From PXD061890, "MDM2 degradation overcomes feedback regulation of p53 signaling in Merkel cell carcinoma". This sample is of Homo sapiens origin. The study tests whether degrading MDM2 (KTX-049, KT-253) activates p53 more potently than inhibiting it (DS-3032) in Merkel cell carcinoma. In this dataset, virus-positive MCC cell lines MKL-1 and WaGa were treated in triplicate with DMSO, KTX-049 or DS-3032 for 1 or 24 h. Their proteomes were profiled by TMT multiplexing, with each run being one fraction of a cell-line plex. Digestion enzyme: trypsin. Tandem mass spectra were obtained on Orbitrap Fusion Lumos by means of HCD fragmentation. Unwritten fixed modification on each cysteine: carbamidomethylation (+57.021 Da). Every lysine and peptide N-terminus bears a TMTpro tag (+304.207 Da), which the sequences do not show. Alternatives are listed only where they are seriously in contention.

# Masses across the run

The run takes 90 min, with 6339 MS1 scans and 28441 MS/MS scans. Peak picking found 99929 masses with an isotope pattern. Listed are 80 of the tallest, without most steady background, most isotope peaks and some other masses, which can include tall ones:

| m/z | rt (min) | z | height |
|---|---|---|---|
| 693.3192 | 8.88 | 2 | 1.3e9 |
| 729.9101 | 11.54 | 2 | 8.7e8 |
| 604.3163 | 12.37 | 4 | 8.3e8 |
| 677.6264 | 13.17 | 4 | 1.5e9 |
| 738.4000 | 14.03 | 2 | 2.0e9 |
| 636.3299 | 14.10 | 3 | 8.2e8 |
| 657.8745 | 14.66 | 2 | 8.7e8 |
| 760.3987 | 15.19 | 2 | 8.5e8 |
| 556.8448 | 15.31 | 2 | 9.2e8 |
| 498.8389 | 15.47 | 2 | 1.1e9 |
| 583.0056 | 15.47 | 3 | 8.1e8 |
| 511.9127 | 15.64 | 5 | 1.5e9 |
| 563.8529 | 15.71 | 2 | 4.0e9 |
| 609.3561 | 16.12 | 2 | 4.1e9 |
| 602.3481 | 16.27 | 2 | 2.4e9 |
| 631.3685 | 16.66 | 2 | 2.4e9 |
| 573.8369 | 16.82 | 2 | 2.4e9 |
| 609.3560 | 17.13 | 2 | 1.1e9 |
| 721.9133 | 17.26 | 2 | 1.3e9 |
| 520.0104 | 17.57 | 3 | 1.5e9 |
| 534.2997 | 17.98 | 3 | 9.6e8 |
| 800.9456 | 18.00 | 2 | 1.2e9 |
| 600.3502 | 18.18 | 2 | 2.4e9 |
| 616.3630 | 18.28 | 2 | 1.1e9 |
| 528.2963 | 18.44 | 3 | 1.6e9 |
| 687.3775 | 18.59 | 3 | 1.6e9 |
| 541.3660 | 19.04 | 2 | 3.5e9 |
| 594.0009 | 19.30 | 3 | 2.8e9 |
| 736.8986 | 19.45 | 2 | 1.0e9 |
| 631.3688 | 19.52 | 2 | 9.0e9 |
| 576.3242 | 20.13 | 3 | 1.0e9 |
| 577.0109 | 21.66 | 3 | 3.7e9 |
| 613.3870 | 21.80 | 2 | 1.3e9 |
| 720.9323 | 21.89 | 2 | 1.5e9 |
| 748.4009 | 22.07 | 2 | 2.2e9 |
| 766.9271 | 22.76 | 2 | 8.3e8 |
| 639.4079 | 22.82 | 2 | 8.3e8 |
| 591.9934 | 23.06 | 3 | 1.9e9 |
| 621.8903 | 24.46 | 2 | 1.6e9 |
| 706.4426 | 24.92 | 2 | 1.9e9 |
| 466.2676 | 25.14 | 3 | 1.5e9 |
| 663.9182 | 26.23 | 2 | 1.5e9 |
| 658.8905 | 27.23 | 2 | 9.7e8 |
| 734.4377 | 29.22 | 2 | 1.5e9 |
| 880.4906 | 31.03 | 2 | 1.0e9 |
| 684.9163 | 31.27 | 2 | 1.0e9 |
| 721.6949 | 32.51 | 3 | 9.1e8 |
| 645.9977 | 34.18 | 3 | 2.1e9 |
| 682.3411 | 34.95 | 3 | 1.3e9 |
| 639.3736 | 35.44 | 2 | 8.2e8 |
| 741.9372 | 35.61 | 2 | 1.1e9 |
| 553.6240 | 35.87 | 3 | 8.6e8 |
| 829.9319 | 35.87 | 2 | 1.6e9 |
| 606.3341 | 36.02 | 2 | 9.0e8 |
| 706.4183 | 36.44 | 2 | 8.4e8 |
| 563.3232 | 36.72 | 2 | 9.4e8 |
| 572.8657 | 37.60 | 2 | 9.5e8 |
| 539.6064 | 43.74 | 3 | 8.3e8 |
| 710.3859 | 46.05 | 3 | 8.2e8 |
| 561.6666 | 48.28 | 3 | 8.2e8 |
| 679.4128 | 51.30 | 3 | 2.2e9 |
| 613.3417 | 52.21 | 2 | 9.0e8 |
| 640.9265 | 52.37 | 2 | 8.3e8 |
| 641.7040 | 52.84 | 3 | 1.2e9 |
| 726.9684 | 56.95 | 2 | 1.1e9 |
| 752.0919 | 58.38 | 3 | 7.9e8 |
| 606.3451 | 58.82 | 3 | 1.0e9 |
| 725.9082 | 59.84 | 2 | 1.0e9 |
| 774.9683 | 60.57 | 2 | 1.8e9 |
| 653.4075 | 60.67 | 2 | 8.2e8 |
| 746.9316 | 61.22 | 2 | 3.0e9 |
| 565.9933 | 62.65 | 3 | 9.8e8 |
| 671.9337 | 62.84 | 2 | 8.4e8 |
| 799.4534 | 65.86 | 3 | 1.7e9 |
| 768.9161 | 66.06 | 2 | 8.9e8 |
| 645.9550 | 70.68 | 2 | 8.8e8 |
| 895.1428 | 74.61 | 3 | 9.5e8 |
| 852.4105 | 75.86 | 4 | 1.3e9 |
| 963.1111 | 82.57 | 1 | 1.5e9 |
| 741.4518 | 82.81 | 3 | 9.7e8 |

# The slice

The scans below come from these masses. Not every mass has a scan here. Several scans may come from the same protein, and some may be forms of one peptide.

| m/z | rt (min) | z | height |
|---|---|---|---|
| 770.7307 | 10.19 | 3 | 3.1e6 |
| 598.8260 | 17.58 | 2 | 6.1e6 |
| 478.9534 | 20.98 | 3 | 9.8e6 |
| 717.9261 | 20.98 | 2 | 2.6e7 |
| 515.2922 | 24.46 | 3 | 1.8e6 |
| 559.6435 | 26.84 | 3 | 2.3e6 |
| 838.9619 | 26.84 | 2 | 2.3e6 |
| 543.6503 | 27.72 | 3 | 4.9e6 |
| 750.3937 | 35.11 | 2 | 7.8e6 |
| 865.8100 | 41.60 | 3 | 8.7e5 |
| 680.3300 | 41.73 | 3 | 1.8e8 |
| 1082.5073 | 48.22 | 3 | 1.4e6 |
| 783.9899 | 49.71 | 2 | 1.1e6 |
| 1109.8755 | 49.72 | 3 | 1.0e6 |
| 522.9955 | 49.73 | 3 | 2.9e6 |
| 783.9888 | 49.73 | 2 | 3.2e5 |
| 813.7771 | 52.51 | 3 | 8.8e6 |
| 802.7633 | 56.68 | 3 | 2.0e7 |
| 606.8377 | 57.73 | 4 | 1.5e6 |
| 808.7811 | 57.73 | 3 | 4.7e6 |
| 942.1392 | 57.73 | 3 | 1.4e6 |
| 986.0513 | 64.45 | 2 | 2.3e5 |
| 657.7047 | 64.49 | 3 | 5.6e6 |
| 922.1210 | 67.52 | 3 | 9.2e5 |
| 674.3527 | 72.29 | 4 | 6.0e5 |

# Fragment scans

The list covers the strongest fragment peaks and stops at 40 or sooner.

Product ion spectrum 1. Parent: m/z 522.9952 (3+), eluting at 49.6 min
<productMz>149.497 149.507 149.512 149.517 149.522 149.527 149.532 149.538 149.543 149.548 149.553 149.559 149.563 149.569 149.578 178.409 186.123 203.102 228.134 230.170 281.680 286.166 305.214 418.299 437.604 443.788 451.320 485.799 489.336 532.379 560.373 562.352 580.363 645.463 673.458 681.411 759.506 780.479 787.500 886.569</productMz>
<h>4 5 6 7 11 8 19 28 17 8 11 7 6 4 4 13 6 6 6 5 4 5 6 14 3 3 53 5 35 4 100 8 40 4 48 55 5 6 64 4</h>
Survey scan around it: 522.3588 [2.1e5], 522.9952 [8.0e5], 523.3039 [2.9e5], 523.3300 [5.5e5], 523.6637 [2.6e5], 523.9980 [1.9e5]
Hits: {"LAALNVTEK": "confident, 99%"}
From: Small subunit processome component 20 homolog (UTP20, O75691)
Fragment annotation: 451.32 [y1], 580.36 [y2], 681.41 [y3], 780.48 [y4], 418.30 [b1], 489.34 [b2], 560.37 [b3], 673.46 [b4], 787.50 [b5], 886.57 [b6], 562.35 [y2-H2O], 281.68 [y2-H2O 2+], 532.38 [a3], 645.46 [a4], 759.51 [a5], 228.13 [int LN], 305.21 [whole tag]

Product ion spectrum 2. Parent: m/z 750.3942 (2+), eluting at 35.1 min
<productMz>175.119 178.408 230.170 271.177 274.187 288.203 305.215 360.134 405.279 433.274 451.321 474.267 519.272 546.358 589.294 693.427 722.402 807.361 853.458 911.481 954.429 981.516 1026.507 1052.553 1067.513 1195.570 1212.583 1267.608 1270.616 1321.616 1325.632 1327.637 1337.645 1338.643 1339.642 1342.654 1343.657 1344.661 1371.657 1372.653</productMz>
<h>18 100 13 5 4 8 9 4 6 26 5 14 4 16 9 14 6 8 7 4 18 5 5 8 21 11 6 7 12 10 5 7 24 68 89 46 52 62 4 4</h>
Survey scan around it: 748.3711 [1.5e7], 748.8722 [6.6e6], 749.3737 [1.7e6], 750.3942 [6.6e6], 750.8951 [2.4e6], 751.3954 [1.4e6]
Hits: {"QIFCQACLR": "confident, 99%"}
From: E3 ubiquitin-protein ligase UBR1 (UBR1, Q8IWV7)
Fragment annotation: 175.12 [y1], 288.20 [y2], 519.27 [y4], 807.36 [y6], 954.43 [y7], 1067.51 [y8], 433.27 [b1], 546.36 [b2], 693.43 [b3], 853.46 [b4], 981.52 [b5], 1052.55 [b6], 1212.58 [b7], 271.18 [y2-NH3], 405.28 [a1], 360.13 [int CQA], 305.22 [whole tag]

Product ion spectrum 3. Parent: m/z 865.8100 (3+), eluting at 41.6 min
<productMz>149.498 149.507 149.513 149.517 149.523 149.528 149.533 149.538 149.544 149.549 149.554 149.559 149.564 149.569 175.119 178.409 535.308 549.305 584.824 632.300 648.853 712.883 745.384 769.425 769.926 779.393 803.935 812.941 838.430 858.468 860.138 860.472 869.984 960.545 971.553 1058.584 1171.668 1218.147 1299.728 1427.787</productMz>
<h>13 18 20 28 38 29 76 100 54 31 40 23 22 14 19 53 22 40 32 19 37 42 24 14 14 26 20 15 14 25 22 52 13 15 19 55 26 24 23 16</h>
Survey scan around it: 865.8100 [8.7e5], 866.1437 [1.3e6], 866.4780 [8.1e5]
Hits: {"RLEEQHAQQLSLLIAEQER": "confident, 99%"}
From: Centriolar coiled-coil protein of 110 kDa (CCP110, O43303)
Fragment annotation: 175.12 [y1], 632.30 [y5], 745.38 [y6], 858.47 [y7], 971.55 [y8], 1058.58 [y9], 1171.67 [y10], 1299.73 [y11], 1427.79 [y12], 960.55 [b5], 549.31 [b6 2+], 584.82 [b7 2+], 648.85 [b8 2+], 712.88 [b9 2+], 769.43 [b10 2+], 812.94 [b11 2+], 803.94 [b11-H2O 2+], 860.47 [b12-H2O 2+], 860.14 [precursor-NH3 3+], 769.93 [b10 2+ isotope]

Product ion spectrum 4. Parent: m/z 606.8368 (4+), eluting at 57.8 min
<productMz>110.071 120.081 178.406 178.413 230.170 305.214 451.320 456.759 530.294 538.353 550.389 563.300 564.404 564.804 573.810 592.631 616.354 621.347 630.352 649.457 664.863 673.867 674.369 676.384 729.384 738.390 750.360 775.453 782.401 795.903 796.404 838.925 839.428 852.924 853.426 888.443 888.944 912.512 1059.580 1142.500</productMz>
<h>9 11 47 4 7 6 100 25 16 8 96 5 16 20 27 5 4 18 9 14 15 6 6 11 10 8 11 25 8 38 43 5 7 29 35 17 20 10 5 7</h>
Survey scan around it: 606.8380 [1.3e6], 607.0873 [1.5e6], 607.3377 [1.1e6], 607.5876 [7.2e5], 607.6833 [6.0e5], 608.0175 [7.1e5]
Hits: {"EEIVHFSISEDNAVVK": "confident, 99%"}
From: Small subunit processome component 20 homolog (UTP20, O75691)
Fragment annotation: 451.32 [y1], 550.39 [y2], 649.46 [y3], 621.35 [y14 3+], 563.30 [b2], 676.38 [b3], 775.45 [b4], 912.51 [b5], 456.76 [b5 2+], 1059.58 [b6], 530.29 [b6 2+], 573.81 [b7 2+], 630.35 [b8 2+], 673.87 [b9 2+], 738.39 [b10 2+], 795.90 [b11 2+], 852.92 [b12 2+], 888.44 [b13 2+], 564.80 [b7-H2O 2+], 664.86 [b9-H2O 2+], 729.38 [b10-H2O 2+], 110.07 [imm(H)], 120.08 [imm(F)], 305.21 [whole tag], 674.37 [b9 2+ isotope], 796.40 [b11 2+ isotope], 853.43 [b12 2+ isotope], 888.94 [b13 2+ isotope]

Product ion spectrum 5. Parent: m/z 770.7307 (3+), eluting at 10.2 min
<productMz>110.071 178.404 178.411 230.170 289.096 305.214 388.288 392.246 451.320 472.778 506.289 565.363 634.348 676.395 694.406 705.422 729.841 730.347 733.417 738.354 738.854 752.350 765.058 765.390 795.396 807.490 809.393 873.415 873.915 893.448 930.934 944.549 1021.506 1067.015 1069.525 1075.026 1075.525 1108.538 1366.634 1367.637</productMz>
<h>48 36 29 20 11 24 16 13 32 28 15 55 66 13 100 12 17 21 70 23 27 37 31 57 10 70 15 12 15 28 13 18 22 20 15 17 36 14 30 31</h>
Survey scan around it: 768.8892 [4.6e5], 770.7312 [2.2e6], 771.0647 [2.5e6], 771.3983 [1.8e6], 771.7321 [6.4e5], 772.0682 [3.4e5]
Hits: {"SNQVCQSSGNHLENK": "confident, 99%"}
From: Centriolar coiled-coil protein of 110 kDa (CCP110, O43303)
Fragment annotation: 451.32 [y1], 565.36 [y2], 694.41 [y3], 807.49 [y4], 944.55 [y5], 472.78 [y5 2+], 392.25 [b1], 506.29 [b2], 634.35 [b3], 733.42 [b4], 893.45 [b5], 1021.51 [b6], 1108.54 [b7], 1366.63 [b10], 752.35 [b11 2+], 873.42 [b13 2+], 676.40 [y3-H2O], 705.42 [a4], 765.06 [precursor-NH3 3+], 289.10 [int CQ], 110.07 [imm(H)], 305.21 [whole tag], 765.39 [precursor-NH3 3+ isotope], 873.92 [b13 2+ isotope], 1367.64 [b10 isotope]

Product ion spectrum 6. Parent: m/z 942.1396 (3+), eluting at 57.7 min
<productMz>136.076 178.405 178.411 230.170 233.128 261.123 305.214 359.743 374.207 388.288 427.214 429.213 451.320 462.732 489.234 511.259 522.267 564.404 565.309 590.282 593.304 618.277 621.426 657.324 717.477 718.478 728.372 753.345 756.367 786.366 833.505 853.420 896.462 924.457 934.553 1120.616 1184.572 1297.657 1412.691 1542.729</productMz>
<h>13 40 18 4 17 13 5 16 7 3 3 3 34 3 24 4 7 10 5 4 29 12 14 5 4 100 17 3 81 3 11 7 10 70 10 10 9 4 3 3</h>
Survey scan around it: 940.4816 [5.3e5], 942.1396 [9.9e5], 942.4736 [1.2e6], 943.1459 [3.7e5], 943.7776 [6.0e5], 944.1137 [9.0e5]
Hits: {"GCAYPAPYLDEYGETDPGLK": "confident, 99%"}
From: E3 ubiquitin-protein ligase UBR1 (UBR1, Q8IWV7)
Fragment annotation: 451.32 [y1], 564.40 [y2], 621.43 [y3], 718.48 [y4], 359.74 [y4 2+], 833.51 [y5], 934.55 [y6], 1120.62 [y8], 522.27 [b2], 593.30 [b3], 756.37 [b4], 853.42 [b5], 924.46 [b6], 1184.57 [b8], 1297.66 [b9], 1412.69 [b10], 565.31 [a3], 728.37 [a4], 896.46 [a6], 233.13 [int YP-CO], 261.12 [int YP], 374.21 [int PYL], 429.21 [int YPAP], 489.23 [int PYLD], 618.28 [int PYLDE], 657.32 [int PAPYLD], 136.08 [imm(Y)], 305.21 [whole tag]

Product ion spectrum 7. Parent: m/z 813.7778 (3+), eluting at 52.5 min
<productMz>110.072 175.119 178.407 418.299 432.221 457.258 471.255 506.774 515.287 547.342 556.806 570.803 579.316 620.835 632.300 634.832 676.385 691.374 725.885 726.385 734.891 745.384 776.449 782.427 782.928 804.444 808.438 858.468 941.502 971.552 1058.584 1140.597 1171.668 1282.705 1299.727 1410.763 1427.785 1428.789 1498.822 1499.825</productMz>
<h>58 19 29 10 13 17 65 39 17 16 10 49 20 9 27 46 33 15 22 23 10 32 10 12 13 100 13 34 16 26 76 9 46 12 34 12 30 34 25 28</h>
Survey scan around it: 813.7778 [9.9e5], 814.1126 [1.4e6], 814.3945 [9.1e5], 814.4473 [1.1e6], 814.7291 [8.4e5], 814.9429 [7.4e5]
Relative to scan 3, the neutral mass is about 156.10 Da lighter. Recurring here: that scan's y5, y6, y7, y8, y9, y10, y11 and y12. Moved by the same mass, divided by the ion's charge: scan 3's b5 to 804.44 (b4 here), b6 2+ to 471.26 (b5 2+ here), b7 2+ to 506.77 (b6 2+ here), b8 2+ to 570.80 (b7 2+ here), b9 2+ to 634.83 (b8 2+ here).
Hits: {"LEEQHAQQLSLLIAEQER": "confident, 99%"}
From: Centriolar coiled-coil protein of 110 kDa (CCP110, O43303)
Fragment annotation: 175.12 [y1], 432.22 [y3], 632.30 [y5], 745.38 [y6], 858.47 [y7], 971.55 [y8], 1058.58 [y9], 1171.67 [y10], 1299.73 [y11], 1427.79 [y12], 1498.82 [y13], 418.30 [b1], 547.34 [b2], 676.39 [b3], 804.44 [b4], 941.50 [b5], 471.26 [b5 2+], 506.77 [b6 2+], 1140.60 [b7], 570.80 [b7 2+], 634.83 [b8 2+], 691.37 [b9 2+], 734.89 [b10 2+], 1282.71 [y11-NH3], 1410.76 [y12-NH3], 725.89 [b10-H2O 2+], 782.43 [b11-H2O 2+], 776.45 [a4], 110.07 [imm(H)], 726.39 [b10-H2O 2+ isotope], 782.93 [b11-H2O 2+ isotope], 1428.79 [y12 isotope], 1499.83 [y13 isotope]

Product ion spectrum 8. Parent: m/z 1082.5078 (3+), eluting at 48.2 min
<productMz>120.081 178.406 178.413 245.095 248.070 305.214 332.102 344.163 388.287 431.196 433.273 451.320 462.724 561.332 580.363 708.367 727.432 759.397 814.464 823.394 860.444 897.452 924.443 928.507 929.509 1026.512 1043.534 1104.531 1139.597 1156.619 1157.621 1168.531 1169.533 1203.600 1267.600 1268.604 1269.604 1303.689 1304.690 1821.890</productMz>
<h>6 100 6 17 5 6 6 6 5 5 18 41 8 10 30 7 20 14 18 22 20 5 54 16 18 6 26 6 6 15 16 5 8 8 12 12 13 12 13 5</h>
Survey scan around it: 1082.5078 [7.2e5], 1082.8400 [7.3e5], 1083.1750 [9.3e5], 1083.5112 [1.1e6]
Hits: {"QQM(ox)DTPM(ox)VSCGNEQFLDNSFEK": "confident, 99%"}
From: Centriolar coiled-coil protein of 110 kDa (CCP110, O43303)
Fragment annotation: 451.32 [y1], 580.36 [y2], 727.43 [y3], 814.46 [y4], 928.51 [y5], 1043.53 [y6], 1156.62 [y7], 1303.69 [y8], 433.27 [b1], 561.33 [b2], 708.37 [b3], 823.39 [b4], 924.44 [b5], 1168.53 [b7], 1267.60 [b8], 1026.51 [y6-NH3], 1139.60 [y7-NH3], 759.40 [b4-CH4SO], 860.44 [b5-CH4SO], 1104.53 [b7-CH4SO], 1203.60 [b8-CH4SO], 245.10 [int PM(ox)], 248.07 [int SC], 332.10 [int CGN], 344.16 [int PM(ox)V], 431.20 [int PM(ox)VS], 120.08 [imm(F)], 305.21 [whole tag], 929.51 [y5 isotope], 1157.62 [y7 isotope], 1169.53 [b7 isotope], 1268.60 [b8 isotope], 1269.60 [b8 2nd isotope], 1304.69 [y8 isotope]

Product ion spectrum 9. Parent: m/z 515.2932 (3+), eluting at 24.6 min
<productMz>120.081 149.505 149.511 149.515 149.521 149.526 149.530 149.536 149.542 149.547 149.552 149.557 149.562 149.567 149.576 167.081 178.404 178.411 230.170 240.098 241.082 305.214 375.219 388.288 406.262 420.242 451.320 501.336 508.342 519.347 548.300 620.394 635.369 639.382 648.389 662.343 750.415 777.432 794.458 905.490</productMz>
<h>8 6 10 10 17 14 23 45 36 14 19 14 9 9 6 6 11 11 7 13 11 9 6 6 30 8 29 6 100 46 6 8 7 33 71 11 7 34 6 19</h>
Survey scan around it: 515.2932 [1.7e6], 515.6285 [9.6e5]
Hits: {"TLEEQMGK": "confident, 99%"}
From: Small subunit processome component 20 homolog (UTP20, O75691)
Fragment annotation: 451.32 [y1], 508.34 [y2], 639.38 [y3], 406.26 [b1], 519.35 [b2], 648.39 [b3], 777.43 [b4], 905.49 [b5], 750.42 [y4-NH3], 501.34 [b2-H2O], 620.39 [a3], 305.21 [whole tag]

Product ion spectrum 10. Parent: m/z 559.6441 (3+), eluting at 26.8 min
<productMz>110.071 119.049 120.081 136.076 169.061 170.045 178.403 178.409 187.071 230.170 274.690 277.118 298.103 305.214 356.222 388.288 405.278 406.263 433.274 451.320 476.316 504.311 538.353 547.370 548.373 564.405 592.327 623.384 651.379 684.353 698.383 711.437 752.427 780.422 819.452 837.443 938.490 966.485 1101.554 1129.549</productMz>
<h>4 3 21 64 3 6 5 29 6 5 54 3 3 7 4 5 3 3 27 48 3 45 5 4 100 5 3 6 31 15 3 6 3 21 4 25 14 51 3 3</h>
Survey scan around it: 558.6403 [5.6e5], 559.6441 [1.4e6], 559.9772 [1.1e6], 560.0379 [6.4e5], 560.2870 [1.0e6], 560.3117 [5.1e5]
Hits: {"QAFEGEYPK": "confident, 99%"}
From: Conserved oligomeric Golgi complex subunit 5 (COG5, Q9UP83)
Fragment annotation: 451.32 [y1], 548.37 [y2], 274.69 [y2 2+], 711.44 [y3], 356.22 [y3 2+], 433.27 [b1], 504.31 [b2], 651.38 [b3], 780.42 [b4], 837.44 [b5], 966.49 [b6], 1129.55 [b7], 405.28 [a1], 476.32 [a2], 623.38 [a3], 752.43 [a4], 938.49 [a6], 1101.55 [a7], 169.06 [int EG-H2O], 187.07 [int EG], 277.12 [int FE], 120.08 [imm(F)], 136.08 [imm(Y)], 305.21 [whole tag]

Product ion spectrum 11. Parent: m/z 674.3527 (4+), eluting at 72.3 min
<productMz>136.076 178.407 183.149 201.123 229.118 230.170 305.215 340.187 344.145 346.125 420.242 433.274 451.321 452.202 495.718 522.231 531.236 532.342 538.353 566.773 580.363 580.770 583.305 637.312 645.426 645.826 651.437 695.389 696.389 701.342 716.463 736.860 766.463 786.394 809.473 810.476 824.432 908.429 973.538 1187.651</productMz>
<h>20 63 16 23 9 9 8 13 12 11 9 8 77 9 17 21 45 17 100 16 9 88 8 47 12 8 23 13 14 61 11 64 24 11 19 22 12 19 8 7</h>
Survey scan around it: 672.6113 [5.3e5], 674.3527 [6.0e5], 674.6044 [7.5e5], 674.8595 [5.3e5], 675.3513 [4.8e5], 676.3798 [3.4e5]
Hits: {"N(deam)GECHSAVIQAVEDLDLSK": "confident, 99%"}
From: Small subunit processome component 20 homolog (UTP20, O75691)
Fragment annotation: 451.32 [y1], 538.35 [y2], 651.44 [y3], 766.46 [y4], 420.24 [b1], 452.20 [b5 2+], 495.72 [b6 2+], 531.24 [b7 2+], 580.77 [b8 2+], 637.31 [b9 2+], 701.34 [b10 2+], 736.86 [b11 2+], 786.39 [b12 2+], 908.43 [b14 2+], 522.23 [b7-H2O 2+], 201.12 [int LS], 229.12 [int VE], 344.15 [int VED], 305.22 [whole tag]

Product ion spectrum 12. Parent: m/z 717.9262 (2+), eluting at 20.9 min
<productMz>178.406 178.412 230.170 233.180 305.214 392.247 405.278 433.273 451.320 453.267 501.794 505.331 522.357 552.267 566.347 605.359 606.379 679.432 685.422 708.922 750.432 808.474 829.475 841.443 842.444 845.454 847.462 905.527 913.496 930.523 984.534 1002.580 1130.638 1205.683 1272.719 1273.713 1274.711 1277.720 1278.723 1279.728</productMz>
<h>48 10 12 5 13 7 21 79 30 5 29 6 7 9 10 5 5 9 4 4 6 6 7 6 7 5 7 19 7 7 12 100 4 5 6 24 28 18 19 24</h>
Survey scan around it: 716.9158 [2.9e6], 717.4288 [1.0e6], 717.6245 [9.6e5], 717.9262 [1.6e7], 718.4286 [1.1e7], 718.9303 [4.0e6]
Hits: {"SLTGSYAK": "confident, 99%"}
From: Centriolar coiled-coil protein of 110 kDa (CCP110, O43303)
Fragment annotation: 451.32 [y1], 522.36 [y2], 685.42 [y3], 829.48 [y5], 930.52 [y6], 392.25 [b1], 505.33 [b2], 606.38 [b3], 750.43 [b5], 913.50 [b6], 984.53 [b7], 708.92 [precursor-H2O 2+], 305.21 [whole tag]

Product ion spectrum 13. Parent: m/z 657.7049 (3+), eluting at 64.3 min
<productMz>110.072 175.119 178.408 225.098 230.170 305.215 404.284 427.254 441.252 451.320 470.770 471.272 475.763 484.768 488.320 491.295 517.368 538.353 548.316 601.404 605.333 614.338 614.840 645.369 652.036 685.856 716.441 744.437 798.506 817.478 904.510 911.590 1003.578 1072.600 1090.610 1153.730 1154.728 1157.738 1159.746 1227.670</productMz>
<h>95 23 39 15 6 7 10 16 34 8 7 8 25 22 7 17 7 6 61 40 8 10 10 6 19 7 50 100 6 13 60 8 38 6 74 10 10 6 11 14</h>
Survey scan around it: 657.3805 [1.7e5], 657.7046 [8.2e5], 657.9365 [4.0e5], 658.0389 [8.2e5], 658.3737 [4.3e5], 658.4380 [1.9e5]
Hits: {"WGPVHSVSTDISLLR": "confident, 99%"}
From: Selenocysteine insertion sequence-binding protein 2 (SECISBP2, Q96T21)
Fragment annotation: 175.12 [y1], 488.32 [y4], 601.40 [y5], 817.48 [y7], 904.51 [y8], 1003.58 [y9], 1090.61 [y10], 1227.67 [y11], 614.34 [y11 2+], 491.30 [b1], 548.32 [b2], 645.37 [b3], 744.44 [b4], 441.25 [b5 2+], 484.77 [b6 2+], 685.86 [b10 2+], 1072.60 [y10-H2O], 605.33 [y11-H2O 2+], 475.76 [b6-H2O 2+], 716.44 [a4], 652.04 [precursor-NH3 3+], 225.10 [int HS], 110.07 [imm(H)], 305.22 [whole tag], 614.84 [y11 2+ isotope]

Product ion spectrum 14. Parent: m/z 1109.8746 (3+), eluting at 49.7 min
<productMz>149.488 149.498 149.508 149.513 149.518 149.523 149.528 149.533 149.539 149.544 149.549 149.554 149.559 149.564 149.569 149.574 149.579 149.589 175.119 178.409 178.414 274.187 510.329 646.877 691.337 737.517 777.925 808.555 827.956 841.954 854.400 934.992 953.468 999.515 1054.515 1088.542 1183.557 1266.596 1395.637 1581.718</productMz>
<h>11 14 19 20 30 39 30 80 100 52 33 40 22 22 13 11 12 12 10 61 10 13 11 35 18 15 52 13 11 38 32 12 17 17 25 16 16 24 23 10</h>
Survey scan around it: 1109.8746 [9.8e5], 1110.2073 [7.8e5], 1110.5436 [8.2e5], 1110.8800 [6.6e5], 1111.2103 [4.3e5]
Hits: {"KAPNASDFDQWEM(ox)ETVYSNSEVR": "confident, 99%"}
From: Centriolar coiled-coil protein of 110 kDa (CCP110, O43303)
Fragment annotation: 175.12 [y1], 274.19 [y2], 691.34 [y6], 854.40 [y7], 953.47 [y8], 1054.52 [y9], 1183.56 [y10], 737.52 [b1], 808.56 [b2], 510.33 [b4 2+], 646.88 [b7 2+], 777.93 [b9 2+], 841.95 [b10 2+], 934.99 [b11 2+], 999.52 [b12 2+], 1266.60 [y11-CH4SO], 1395.64 [y12-CH4SO], 1581.72 [y13-CH4SO], 1088.54 [precursor-CH4SO 3+]

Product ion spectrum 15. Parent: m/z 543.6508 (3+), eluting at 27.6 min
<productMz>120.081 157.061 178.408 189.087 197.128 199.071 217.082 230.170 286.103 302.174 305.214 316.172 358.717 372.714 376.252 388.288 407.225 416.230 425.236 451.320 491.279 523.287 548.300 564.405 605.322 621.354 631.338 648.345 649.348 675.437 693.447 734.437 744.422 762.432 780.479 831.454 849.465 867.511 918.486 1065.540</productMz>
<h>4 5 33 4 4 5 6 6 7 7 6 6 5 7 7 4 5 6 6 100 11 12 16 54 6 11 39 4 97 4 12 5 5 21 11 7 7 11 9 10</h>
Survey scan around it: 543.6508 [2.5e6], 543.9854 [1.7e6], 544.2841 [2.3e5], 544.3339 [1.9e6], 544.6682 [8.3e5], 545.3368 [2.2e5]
Hits: {"ADGTISSEIK": "confident, 99%"}
From: Selenocysteine insertion sequence-binding protein 2 (SECISBP2, Q96T21)
Fragment annotation: 451.32 [y1], 564.41 [y2], 693.45 [y3], 780.48 [y4], 867.51 [y5], 376.25 [b1], 491.28 [b2], 548.30 [b3], 649.35 [b4], 762.43 [b5], 849.47 [b6], 1065.54 [b8], 675.44 [y3-H2O], 631.34 [b4-H2O], 744.42 [b5-H2O], 831.45 [b6-H2O], 918.49 [b7-H2O], 621.35 [a4], 734.44 [a5], 189.09 [int SE-CO], 199.07 [int SE-H2O], 217.08 [int SE], 305.21 [whole tag]

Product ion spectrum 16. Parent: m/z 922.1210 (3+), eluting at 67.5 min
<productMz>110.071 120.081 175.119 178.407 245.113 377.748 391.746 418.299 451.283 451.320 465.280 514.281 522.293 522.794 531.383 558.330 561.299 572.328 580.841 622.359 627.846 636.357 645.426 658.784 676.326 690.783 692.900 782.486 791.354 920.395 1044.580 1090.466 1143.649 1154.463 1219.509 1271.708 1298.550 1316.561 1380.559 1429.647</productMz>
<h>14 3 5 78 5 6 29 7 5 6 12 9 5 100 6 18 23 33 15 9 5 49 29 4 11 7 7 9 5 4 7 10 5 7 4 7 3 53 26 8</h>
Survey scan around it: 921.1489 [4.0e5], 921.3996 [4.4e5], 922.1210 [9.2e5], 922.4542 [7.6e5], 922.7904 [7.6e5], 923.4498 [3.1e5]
Hits: {"ILNHFDVQLPESM(ox)EDDGLSER": "confident, 99%"}
From: Small subunit processome component 20 homolog (UTP20, O75691)
Fragment annotation: 175.12 [y1], 561.30 [y5], 676.33 [y6], 791.35 [y7], 920.40 [y8], 1154.46 [y10], 1380.56 [y12], 690.78 [y12 2+], 418.30 [b1], 531.38 [b2], 645.43 [b3], 782.49 [b4], 391.75 [b4 2+], 465.28 [b5 2+], 1044.58 [b6], 522.79 [b6 2+], 1143.65 [b7], 572.33 [b7 2+], 1271.71 [b8], 636.36 [b8 2+], 692.90 [b9 2+], 1090.47 [y10-CH4SO], 1219.51 [y11-CH4SO], 1316.56 [y12-CH4SO], 658.78 [y12-CH4SO 2+], 1429.65 [y13-CH4SO], 514.28 [b6-NH3 2+], 627.85 [b8-NH3 2+], 110.07 [imm(H)], 120.08 [imm(F)]

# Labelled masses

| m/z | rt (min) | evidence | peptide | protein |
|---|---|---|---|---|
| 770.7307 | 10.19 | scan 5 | SNQVCQSSGNHLENK | CCP110 |
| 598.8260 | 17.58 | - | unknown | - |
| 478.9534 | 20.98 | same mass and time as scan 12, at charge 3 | SLTGSYAK | CCP110 |
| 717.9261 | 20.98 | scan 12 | SLTGSYAK | CCP110 |
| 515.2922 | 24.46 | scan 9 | TLEEQMGK | UTP20 |
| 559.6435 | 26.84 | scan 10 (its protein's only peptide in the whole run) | QAFEGEYPK | COG5 (rests on one peptide) |
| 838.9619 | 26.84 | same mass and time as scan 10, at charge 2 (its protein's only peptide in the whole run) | QAFEGEYPK | COG5 (rests on one peptide) |
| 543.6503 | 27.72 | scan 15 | ADGTISSEIK | SECISBP2 |
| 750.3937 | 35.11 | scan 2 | QIFCQACLR | UBR1 |
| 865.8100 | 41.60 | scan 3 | RLEEQHAQQLSLLIAEQER | CCP110 |
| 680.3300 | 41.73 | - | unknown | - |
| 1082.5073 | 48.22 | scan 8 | QQM(ox)DTPM(ox)VSCGNEQFLDNSFEK | CCP110 |
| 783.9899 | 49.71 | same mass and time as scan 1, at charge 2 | LAALNVTEK | UTP20 |
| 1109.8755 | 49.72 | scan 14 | KAPNASDFDQWEM(ox)ETVYSNSEVR | CCP110 |
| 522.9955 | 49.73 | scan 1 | LAALNVTEK | UTP20 |
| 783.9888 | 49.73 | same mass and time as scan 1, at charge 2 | LAALNVTEK | UTP20 |
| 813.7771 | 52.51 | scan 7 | LEEQHAQQLSLLIAEQER | CCP110 |
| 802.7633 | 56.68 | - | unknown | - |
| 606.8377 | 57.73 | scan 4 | EEIVHFSISEDNAVVK | UTP20 |
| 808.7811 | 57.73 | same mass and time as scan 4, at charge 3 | EEIVHFSISEDNAVVK | UTP20 |
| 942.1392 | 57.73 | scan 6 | GCAYPAPYLDEYGETDPGLK | UBR1 |
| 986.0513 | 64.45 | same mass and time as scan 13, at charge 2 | WGPVHSVSTDISLLR | SECISBP2 |
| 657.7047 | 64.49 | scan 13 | WGPVHSVSTDISLLR | SECISBP2 |
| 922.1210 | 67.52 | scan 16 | ILNHFDVQLPESM(ox)EDDGLSER | UTP20 |
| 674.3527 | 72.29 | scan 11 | N(deam)GECHSAVIQAVEDLDLSK | UTP20 |

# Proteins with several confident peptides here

- Scans 1, 4, 9, 11 and 16: 5 peptides of Small subunit processome component 20 homolog (UTP20, O75691). These scans cover residues 652-672, 986-1001, 1069-1087, 1504-1512 and 1690-1697 of its 2785 residues.
- Scans 2 and 6: 2 peptides of E3 ubiquitin-protein ligase UBR1 (UBR1, Q8IWV7). These scans cover residues 333-341 and 1684-1703 of its 1749 residues.
- Scans 3, 5, 7, 8, 12 and 14: 6 peptides of Centriolar coiled-coil protein of 110 kDa (CCP110, O43303). These scans cover residues 93-115, 356-363, 458-472, 562-583 and 658-676 of its 1012 residues.
- Scans 13 and 15: 2 peptides of Selenocysteine insertion sequence-binding protein 2 (SECISBP2, Q96T21). These scans cover residues 164-173 and 242-256 of its 854 residues.